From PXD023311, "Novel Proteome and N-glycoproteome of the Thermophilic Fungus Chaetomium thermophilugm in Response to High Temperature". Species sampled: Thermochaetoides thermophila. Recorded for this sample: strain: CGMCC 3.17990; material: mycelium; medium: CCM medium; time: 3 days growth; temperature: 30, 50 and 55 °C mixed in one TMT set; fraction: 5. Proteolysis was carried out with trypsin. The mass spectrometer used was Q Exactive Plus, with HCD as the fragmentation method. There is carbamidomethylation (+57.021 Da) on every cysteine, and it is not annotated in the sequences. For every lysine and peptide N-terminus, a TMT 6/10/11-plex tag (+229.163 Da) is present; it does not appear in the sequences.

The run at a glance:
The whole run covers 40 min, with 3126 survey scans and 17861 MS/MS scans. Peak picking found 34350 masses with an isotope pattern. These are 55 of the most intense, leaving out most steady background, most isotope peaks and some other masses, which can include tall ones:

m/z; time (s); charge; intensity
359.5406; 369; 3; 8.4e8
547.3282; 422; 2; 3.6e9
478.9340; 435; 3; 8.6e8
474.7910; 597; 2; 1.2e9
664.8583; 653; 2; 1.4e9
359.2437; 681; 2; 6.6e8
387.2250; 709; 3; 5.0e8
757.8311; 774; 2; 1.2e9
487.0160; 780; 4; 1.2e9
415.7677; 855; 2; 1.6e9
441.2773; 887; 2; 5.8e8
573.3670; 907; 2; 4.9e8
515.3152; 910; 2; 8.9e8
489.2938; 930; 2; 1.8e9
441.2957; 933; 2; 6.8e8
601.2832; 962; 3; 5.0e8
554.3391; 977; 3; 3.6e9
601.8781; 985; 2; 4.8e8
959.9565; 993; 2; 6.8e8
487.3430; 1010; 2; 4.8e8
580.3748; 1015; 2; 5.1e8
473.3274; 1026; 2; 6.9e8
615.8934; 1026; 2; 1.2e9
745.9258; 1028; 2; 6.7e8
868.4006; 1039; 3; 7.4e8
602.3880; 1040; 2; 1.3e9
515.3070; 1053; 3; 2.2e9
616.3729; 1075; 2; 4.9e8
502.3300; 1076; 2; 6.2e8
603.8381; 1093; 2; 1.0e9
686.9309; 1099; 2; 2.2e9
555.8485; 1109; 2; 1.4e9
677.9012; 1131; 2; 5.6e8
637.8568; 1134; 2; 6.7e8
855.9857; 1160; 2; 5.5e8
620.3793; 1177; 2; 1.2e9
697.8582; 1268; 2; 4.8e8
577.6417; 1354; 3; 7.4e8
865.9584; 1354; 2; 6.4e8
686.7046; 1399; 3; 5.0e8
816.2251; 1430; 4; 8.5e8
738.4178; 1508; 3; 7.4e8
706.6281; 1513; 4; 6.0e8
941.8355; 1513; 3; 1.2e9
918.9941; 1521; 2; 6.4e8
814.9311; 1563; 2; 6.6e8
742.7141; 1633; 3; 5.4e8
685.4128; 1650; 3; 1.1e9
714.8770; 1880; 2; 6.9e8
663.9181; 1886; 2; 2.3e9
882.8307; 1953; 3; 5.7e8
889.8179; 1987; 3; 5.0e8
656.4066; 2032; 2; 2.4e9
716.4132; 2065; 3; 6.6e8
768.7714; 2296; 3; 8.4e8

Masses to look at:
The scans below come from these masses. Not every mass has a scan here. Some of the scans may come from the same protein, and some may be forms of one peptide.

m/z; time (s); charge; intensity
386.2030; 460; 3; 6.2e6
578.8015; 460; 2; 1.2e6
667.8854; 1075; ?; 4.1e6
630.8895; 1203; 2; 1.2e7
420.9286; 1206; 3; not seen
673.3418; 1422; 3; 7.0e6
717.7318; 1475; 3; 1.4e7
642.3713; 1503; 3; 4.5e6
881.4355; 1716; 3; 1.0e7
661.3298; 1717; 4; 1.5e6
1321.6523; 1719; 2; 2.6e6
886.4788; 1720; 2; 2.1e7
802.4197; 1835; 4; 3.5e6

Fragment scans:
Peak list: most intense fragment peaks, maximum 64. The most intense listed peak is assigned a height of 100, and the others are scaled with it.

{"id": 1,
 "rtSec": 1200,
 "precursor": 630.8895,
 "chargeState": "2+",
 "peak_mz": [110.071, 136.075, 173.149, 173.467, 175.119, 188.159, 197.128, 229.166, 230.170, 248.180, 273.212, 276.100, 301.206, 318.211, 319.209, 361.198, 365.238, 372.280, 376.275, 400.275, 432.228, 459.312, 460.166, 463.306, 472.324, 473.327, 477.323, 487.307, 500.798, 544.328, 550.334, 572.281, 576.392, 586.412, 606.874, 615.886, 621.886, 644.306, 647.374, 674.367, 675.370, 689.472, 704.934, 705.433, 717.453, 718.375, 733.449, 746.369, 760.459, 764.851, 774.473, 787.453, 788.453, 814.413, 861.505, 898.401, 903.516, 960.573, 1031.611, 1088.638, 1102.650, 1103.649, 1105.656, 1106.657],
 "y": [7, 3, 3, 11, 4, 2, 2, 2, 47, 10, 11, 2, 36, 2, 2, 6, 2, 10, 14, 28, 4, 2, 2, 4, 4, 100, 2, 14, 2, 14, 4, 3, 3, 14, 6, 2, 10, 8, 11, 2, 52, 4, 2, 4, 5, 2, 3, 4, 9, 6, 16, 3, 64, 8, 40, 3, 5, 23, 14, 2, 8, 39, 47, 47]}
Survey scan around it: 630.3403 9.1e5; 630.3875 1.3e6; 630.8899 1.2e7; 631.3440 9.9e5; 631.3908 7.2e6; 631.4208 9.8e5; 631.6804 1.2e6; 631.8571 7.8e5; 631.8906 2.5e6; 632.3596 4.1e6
Ranking: {"AVSGMLPK": "99%"}
Assigned peaks:
* 230.170 = intact tag
* 273.212 = a1
* 276.100 = int. SGM
* 301.206 = b1
* 372.280 = a2
* 376.275 = y1
* 400.275 = b2
* 459.312 = a3
* 473.327 = y2
* 487.307 = b3
* 544.328 = b4
* 586.412 = y3
* 621.886 = precursor-H2O²⁺
* 647.374 = a5
* 675.370 = b5
* 717.453 = y4
* 760.459 = a6
* 774.473 = y5
* 788.453 = b6
* 861.505 = y6
* 960.573 = y7

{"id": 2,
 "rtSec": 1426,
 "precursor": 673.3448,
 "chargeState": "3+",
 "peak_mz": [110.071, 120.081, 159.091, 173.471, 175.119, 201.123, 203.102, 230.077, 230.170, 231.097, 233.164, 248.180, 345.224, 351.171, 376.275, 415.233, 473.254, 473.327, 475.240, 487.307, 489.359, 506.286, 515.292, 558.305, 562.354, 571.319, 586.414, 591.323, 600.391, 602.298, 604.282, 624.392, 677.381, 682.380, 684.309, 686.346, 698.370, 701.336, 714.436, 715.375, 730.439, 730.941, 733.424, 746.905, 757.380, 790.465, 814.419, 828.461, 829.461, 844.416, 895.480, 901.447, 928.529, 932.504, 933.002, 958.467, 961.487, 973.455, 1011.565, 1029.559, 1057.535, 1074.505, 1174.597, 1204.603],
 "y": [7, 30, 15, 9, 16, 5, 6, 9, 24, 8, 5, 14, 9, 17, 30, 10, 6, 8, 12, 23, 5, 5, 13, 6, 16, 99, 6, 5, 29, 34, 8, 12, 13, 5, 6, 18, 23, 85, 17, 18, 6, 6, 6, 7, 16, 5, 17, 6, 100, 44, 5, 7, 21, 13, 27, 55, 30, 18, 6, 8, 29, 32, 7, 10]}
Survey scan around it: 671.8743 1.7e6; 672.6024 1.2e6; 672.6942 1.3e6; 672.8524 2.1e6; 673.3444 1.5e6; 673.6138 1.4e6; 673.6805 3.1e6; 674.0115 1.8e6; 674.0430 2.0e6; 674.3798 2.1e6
Ranking: {"DQELEGGVFLPEYHR": "99%"}
Assigned peaks:
* 110.071 = imm. H
* 120.081 = imm. F
* 175.119 = y1
* 230.170 = intact tag
* 351.171 = y5²⁺
* 473.254 = b2
* 475.240 = y3
* 602.298 = b3
* 604.282 = y4
* 684.309 = y5-NH3
* 701.336 = y5
* 715.375 = b4
* 814.419 = y6
* 844.416 = b5
* 901.447 = b6
* 958.467 = b7
* 961.487 = y7
* 1057.535 = b8
* 1174.597 = y10
* 1204.603 = b9

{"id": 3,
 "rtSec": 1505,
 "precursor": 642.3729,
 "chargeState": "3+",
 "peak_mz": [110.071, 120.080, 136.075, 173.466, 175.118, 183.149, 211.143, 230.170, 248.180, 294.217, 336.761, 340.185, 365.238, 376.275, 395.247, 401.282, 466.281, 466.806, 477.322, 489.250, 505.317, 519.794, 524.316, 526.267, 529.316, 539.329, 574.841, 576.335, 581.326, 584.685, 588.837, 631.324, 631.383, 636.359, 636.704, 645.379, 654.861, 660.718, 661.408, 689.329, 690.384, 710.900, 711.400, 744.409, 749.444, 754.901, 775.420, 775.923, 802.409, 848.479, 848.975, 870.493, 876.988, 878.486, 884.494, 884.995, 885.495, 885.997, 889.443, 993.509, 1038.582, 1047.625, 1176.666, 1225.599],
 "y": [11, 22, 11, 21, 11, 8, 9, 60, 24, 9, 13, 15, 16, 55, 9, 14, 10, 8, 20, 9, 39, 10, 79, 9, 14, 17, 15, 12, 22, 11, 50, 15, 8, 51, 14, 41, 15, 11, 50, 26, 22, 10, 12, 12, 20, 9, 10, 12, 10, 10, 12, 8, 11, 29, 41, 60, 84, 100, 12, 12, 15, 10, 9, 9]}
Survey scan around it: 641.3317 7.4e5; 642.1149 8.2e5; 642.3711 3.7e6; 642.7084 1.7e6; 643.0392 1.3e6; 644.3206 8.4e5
Ranking: {"KITMDELMEK": "99%"}
Assigned peaks:
* 230.170 = intact tag
* 294.217 = b1²⁺
* 376.275 = y1
* 401.282 = b3²⁺
* 466.806 = b4²⁺
* 505.317 = y2
* 524.316 = b5²⁺
* 588.837 = b6²⁺
* 636.359 = y3
* 645.379 = b7²⁺
* 710.900 = b8²⁺
* 711.400 = b8²⁺ iso1
* 749.444 = y4
* 775.420 = b9²⁺
* 775.923 = b9²⁺ iso1
* 878.486 = y5
* 993.509 = y6
* 1047.625 = b5
* 1176.666 = b6
* 1225.599 = y8

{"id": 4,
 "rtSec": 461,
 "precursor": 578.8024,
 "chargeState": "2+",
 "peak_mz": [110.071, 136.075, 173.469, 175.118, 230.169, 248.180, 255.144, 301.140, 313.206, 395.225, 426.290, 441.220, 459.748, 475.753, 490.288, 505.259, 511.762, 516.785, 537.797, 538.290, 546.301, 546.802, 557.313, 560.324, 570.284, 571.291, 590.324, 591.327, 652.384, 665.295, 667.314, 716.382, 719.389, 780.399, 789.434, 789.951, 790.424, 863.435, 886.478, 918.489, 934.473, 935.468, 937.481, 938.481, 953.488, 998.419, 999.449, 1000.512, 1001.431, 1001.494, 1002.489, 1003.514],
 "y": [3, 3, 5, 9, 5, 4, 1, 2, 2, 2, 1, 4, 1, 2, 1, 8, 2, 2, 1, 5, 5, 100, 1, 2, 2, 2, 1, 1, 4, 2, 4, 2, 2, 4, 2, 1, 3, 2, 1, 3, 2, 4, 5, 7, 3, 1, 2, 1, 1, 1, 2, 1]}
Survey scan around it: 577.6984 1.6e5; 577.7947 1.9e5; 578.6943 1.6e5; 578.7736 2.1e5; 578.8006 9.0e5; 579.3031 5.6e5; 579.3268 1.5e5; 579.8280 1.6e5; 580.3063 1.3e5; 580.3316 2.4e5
Ranking: {"M[Oxidation]LPEHER": "90%"}
Assigned peaks:
* 110.071 = imm. H
* 175.118 = y1
* 230.169 = intact tag
* 426.290 = b2-CH4SO
* 441.220 = y3
* 490.288 = b2
* 546.802 = precursor-CH4SO²⁺
* 570.284 = precursor-NH3²⁺
* 652.384 = b4-CH4SO
* 667.314 = y5
* 716.382 = b4
* 780.399 = y6
* 918.489 = b6-CH4SO

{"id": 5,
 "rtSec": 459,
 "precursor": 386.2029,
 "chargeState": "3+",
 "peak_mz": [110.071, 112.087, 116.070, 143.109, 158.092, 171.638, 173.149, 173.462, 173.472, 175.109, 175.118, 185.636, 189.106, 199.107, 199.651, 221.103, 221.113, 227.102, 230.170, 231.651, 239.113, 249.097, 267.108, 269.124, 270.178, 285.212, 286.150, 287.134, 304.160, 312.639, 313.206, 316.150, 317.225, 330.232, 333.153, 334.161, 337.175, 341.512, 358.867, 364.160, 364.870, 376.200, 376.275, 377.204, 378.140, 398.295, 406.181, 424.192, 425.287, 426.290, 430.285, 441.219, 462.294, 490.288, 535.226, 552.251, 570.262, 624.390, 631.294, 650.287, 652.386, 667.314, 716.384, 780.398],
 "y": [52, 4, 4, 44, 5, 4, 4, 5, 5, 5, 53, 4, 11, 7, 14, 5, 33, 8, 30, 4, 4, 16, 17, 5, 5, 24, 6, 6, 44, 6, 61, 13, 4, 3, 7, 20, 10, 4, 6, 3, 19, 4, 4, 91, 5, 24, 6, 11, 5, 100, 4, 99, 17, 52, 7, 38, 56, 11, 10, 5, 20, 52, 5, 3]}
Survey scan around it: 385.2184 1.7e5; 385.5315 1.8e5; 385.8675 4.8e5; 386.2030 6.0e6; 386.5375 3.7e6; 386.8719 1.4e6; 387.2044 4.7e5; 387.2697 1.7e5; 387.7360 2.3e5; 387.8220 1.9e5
Same neutral mass as scan 4, in a different charge state and at about the same time. The peaks in common include that scan's b2, b4, y1, y3, y5 and y6.
Ranking: {"M[Oxidation]LPEHER": "99%"}
Assigned peaks:
* 110.071 = imm. H
* 112.087 = imm. R-NH3
* 158.092 = y1-NH3
* 175.118 = y1
* 199.107 = int. PE-CO
* 221.113 = y3²⁺
* 227.102 = int. PE
* 230.170 = intact tag
* 239.113 = int. EH-CO
* 249.097 = int. EH-H2O
* 267.108 = int. EH
* 286.150 = y2-H2O
* 287.134 = y2-NH3
* 304.160 = y2
* 334.161 = y5²⁺
* 364.160 = int. PEH
* 364.870 = precursor-CH4SO³⁺
* 377.204 = b1
* 424.192 = y3-NH3
* 426.290 = b2-CH4SO
* 441.219 = y3
* 462.294 = a2
* 490.288 = b2
* 552.251 = y4-H2O
* 570.262 = y4
* 650.287 = y5-NH3
* 652.386 = b4-CH4SO
* 667.314 = y5
* 716.384 = b4
* 780.398 = y6

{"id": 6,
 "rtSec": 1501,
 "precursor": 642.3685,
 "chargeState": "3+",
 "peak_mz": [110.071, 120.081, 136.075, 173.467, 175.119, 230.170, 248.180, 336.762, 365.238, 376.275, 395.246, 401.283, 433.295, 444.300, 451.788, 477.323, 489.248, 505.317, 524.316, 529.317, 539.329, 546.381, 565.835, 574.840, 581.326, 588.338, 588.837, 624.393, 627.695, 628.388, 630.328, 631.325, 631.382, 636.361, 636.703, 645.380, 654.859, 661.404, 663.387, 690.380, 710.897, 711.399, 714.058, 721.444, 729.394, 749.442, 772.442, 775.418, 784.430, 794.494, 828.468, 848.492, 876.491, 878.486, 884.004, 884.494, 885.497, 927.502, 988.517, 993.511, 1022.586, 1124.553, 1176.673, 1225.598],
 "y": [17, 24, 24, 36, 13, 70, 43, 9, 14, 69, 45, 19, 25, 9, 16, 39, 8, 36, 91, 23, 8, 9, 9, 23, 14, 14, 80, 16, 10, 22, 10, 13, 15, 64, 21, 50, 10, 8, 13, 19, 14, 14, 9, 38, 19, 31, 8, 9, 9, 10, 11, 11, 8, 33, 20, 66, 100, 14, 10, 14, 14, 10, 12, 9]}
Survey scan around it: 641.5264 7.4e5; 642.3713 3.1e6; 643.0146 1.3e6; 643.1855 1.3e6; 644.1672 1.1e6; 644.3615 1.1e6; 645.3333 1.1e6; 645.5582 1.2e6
Same precursor as scan 3 and at about the same time. The peaks in common include that scan's b9²⁺, y1, y2, y3, y4, y5, y6 and y8.
Ranking: {"KITMDELMEK": "90%"}
Assigned peaks:
* 230.170 = intact tag
* 376.275 = y1
* 401.283 = b3²⁺
* 505.317 = y2
* 524.316 = b5²⁺
* 588.837 = b6²⁺
* 636.361 = y3
* 645.380 = b7²⁺
* 710.897 = b8²⁺
* 711.399 = b8²⁺ iso1
* 749.442 = y4
* 775.418 = b9²⁺
* 878.486 = y5
* 993.511 = y6
* 1124.553 = y7
* 1176.673 = b6
* 1225.598 = y8

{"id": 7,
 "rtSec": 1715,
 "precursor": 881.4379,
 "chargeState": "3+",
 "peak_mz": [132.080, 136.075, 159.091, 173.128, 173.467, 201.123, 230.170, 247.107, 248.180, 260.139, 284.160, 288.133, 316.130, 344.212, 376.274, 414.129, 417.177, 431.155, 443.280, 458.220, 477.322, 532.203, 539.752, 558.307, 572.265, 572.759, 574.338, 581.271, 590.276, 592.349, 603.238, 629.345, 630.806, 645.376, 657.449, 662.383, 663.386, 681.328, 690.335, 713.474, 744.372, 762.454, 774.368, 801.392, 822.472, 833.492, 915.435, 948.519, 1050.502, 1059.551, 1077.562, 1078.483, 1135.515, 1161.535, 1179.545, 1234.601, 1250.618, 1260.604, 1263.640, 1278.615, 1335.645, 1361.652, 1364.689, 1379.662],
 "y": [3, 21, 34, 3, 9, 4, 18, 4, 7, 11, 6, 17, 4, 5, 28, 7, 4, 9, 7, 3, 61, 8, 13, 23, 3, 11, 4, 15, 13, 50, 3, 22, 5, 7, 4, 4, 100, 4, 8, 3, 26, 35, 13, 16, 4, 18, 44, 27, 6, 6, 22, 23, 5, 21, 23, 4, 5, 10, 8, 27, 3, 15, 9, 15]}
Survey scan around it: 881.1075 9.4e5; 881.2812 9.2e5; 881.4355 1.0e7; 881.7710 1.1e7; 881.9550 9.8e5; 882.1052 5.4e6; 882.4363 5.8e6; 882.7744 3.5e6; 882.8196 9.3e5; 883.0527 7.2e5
Ranking: {"NVDAN[Deamidated]GNYTVTWEDAVADTK": "99%"}
Assigned peaks:
* 136.075 = imm. Y
* 159.091 = imm. W
* 173.128 = int. TV-CO
* 201.123 = int. TV
* 230.170 = intact tag
* 260.139 = int. TW-CO
* 288.133 = int. TW
* 316.130 = int. WE
* 344.212 = b1
* 376.274 = y1
* 417.177 = int. TWE
* 431.155 = int. WED
* 443.280 = b2
* 477.322 = y2
* 532.203 = int. TWED
* 558.307 = b3
* 574.338 = y3-H2O
* 592.349 = y3
* 629.345 = b4
* 645.376 = y4-H2O
* 663.386 = y4
* 744.372 = b5
* 762.454 = y5
* 801.392 = b6
* 833.492 = y6
* 915.435 = b7
* 948.519 = y7
* 1059.551 = y8-H2O
* 1077.562 = y8
* 1161.535 = b9-H2O
* 1179.545 = b9
* 1250.618 = a10
* 1260.604 = b10-H2O
* 1263.640 = y9
* 1278.615 = b10
* 1361.652 = b11-H2O
* 1364.689 = y10
* 1379.662 = b11

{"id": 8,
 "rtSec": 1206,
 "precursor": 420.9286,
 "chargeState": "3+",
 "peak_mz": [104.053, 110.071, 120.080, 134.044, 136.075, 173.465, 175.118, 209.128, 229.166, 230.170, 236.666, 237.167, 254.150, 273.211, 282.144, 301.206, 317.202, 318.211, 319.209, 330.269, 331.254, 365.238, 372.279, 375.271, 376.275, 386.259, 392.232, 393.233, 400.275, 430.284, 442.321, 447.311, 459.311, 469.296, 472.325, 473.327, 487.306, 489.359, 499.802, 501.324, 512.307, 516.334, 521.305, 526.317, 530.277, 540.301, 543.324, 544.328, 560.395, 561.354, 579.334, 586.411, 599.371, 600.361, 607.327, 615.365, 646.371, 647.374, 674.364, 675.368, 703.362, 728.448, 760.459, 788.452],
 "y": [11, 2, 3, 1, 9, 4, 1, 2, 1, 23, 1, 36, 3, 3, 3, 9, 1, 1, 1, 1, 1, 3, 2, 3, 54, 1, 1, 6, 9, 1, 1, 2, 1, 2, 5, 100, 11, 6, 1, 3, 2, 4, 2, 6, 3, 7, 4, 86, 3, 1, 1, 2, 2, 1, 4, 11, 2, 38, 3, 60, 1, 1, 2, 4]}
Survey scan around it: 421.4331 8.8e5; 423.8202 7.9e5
Same neutral mass as scan 1, at another charge and at about the same time. Recurring here: scan 1's b2, b3, b4, b5, b6, y1, y2 and y3.
Ranking: {"AVSGMLPK": "99%"}
Assigned peaks:
* 104.053 = imm. M
* 230.170 = intact tag
* 237.167 = y2²⁺
* 273.211 = a1
* 301.206 = b1
* 372.279 = a2
* 376.275 = y1
* 400.275 = b2
* 459.311 = a3
* 469.296 = b3-H2O
* 473.327 = y2
* 487.306 = b3
* 516.334 = a4
* 526.317 = b4-H2O
* 544.328 = b4
* 586.411 = y3
* 647.374 = a5
* 675.368 = b5
* 760.459 = a6
* 788.452 = b6

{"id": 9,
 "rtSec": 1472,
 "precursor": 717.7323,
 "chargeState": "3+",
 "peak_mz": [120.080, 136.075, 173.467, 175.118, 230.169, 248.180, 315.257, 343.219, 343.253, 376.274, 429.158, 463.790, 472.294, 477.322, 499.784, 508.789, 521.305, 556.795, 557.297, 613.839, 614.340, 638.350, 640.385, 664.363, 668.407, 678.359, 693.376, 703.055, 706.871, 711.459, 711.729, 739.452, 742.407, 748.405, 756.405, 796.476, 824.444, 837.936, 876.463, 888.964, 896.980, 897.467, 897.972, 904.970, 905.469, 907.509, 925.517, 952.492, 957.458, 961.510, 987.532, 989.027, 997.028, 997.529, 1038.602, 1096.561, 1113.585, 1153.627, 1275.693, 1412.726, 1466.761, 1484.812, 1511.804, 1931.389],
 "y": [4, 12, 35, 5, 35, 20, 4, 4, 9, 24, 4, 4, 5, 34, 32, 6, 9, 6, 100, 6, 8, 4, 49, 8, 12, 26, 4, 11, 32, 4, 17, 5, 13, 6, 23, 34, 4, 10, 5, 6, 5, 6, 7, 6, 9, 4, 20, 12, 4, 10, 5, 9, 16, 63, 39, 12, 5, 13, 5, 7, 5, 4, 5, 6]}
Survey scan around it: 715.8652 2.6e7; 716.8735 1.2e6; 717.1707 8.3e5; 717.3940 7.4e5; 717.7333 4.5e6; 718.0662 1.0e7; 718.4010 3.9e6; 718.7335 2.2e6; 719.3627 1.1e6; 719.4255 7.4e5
Ranking: {"IWRPTDDIEGVYTK": "99%"}
Assigned peaks:
* 136.075 = imm. Y
* 230.169 = intact tag
* 315.257 = a1
* 343.219 = b3²⁺
* 343.253 = b1
* 376.274 = y1
* 429.158 = int. PTDD
* 477.322 = y2
* 499.784 = b6²⁺
* 557.297 = b7²⁺
* 613.839 = b8²⁺
* 614.340 = b8²⁺ iso1
* 640.385 = y3
* 668.407 = b3-NH3
* 678.359 = b9²⁺
* 706.871 = b10²⁺
* 711.729 = precursor-H2O³⁺
* 739.452 = y4
* 756.405 = b11²⁺
* 796.476 = y5
* 837.936 = b12²⁺
* 904.970 = y13²⁺
* 905.469 = y13²⁺ iso1
* 907.509 = y6-H2O
* 925.517 = y6
* 1038.602 = y7
* 1096.561 = b7-NH3
* 1113.585 = b7
* 1153.627 = y8
* 1412.726 = b10
* 1466.761 = y11
* 1511.804 = b11

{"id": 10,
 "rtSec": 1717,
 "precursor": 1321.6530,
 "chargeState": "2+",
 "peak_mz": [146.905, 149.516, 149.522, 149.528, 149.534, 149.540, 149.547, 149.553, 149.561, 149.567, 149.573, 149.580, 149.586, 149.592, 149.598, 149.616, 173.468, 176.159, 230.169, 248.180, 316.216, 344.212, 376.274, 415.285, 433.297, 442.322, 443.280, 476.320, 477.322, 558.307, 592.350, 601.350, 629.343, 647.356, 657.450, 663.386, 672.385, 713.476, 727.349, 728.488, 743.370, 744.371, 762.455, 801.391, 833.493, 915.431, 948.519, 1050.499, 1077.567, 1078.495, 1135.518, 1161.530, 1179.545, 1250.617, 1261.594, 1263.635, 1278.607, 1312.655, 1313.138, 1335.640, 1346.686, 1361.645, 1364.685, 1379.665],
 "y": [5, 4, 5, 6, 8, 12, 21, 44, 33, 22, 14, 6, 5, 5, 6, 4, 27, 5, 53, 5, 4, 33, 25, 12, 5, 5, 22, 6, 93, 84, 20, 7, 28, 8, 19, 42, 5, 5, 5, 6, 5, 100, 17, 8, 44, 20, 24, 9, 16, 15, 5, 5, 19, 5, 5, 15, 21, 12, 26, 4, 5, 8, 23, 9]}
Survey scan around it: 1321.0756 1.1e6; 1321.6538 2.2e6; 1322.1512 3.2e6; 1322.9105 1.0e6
Same neutral mass as scan 7, in a different charge state and at about the same time. Recurring here: scan 7's y3, y4, y5, y6, y7, y8, y9 and y10.
Ranking: {"NVDAN[Deamidated]GNYTVTWEDAVADTK": "99%"}
Assigned peaks:
* 230.169 = intact tag
* 316.216 = a1
* 344.212 = b1
* 376.274 = y1
* 415.285 = a2
* 443.280 = b2
* 477.322 = y2
* 558.307 = b3
* 592.350 = y3
* 601.350 = a4
* 629.343 = b4
* 663.386 = y4
* 727.349 = b5-NH3
* 744.371 = b5
* 762.455 = y5
* 801.391 = b6
* 833.493 = y6
* 915.431 = b7
* 948.519 = y7
* 1050.499 = a8
* 1077.567 = y8
* 1078.495 = b8
* 1161.530 = b9-H2O
* 1179.545 = b9
* 1250.617 = a10
* 1261.594 = b10-NH3
* 1263.635 = y9
* 1278.607 = b10
* 1312.655 = precursor-H2O²⁺
* 1313.138 = precursor-NH3²⁺
* 1346.686 = y10-H2O
* 1361.645 = b11-H2O
* 1364.685 = y10
* 1379.665 = b11

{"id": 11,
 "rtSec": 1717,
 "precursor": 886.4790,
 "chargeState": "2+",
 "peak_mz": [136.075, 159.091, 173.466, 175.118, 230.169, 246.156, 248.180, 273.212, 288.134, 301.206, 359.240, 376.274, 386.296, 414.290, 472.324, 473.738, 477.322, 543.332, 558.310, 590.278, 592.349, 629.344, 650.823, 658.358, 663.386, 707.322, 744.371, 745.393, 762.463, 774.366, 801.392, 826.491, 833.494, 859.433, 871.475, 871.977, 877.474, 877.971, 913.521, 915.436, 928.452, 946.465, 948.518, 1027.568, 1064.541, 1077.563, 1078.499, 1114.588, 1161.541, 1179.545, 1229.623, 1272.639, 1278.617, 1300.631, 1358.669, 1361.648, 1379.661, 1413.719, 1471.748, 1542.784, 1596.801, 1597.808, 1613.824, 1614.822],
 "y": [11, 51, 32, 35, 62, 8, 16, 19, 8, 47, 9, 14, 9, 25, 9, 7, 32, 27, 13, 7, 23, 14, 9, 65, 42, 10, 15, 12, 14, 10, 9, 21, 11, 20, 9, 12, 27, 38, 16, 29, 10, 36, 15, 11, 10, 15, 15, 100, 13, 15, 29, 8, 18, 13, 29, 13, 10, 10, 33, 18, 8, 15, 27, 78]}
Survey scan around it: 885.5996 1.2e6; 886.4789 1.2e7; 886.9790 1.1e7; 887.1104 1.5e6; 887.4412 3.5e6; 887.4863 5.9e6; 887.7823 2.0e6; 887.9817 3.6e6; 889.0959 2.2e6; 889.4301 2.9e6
Ranking: {"ALEDSNSPAWLLAR": "99%"}
Assigned peaks:
* 159.091 = imm. W
* 175.118 = y1
* 230.169 = intact tag
* 246.156 = y2
* 273.212 = a1
* 301.206 = b1
* 359.240 = y3
* 386.296 = a2
* 414.290 = b2
* 472.324 = y4
* 543.332 = b3
* 658.358 = b4
* 745.393 = b5
* 826.491 = y7
* 859.433 = b6
* 877.474 = precursor-H2O²⁺
* 877.971 = precursor-NH3²⁺
* 913.521 = y8
* 928.452 = b7-H2O
* 946.465 = b7
* 1027.568 = y9
* 1114.588 = y10
* 1229.623 = y11
* 1272.639 = a10
* 1300.631 = b10
* 1358.669 = y12
* 1413.719 = b11
* 1471.748 = y13

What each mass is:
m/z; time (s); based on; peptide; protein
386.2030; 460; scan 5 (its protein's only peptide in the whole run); M[Oxidation]LPEHER; Uncharacterized protein (G0RYR7) (rests on one peptide)
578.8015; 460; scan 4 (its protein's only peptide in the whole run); M[Oxidation]LPEHER; Uncharacterized protein (G0RYR7) (rests on one peptide)
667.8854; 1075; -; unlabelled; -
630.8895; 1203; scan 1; AVSGMLPK; Large ribosomal subunit protein uL13m (G0SFM5)
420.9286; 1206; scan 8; AVSGMLPK; Large ribosomal subunit protein uL13m (G0SFM5)
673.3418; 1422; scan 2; DQELEGGVFLPEYHR; SEY1
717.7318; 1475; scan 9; IWRPTDDIEGVYTK; SEY1
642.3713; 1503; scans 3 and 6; KITMDELMEK; Large ribosomal subunit protein uL13m (G0SFM5)
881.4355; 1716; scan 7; NVDAN[Deamidated]GNYTVTWEDAVADTK; Uncharacterized protein (G0SHA3)
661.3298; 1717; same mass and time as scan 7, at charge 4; NVDAN[Deamidated]GNYTVTWEDAVADTK; Uncharacterized protein (G0SHA3)
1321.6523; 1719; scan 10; NVDAN[Deamidated]GNYTVTWEDAVADTK; Uncharacterized protein (G0SHA3)
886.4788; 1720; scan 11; ALEDSNSPAWLLAR; Uncharacterized protein (G0SHA3)
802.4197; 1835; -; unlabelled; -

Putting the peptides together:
- Scans 1, 3, 6 and 8: 2 peptides of Large ribosomal subunit protein uL13m (CTHT_0071380, G0SFM5, Chaetomium thermophilum). These scans cover residues 103-112 and 122-129 of its 188 residues.
- Scans 2 and 9: 2 peptides of GB1/RHD3-type G domain-containing protein (SEY1, G0RYQ1, Chaetomium thermophilum). These scans cover residues 271-285 and 627-640 of its 859 residues.
- Scans 7, 10 and 11: 2 peptides of Uncharacterized protein (CTHT_0069290, G0SHA3, Chaetomium thermophilum). These scans cover residues 29-42 and 123-142 of its 479 residues.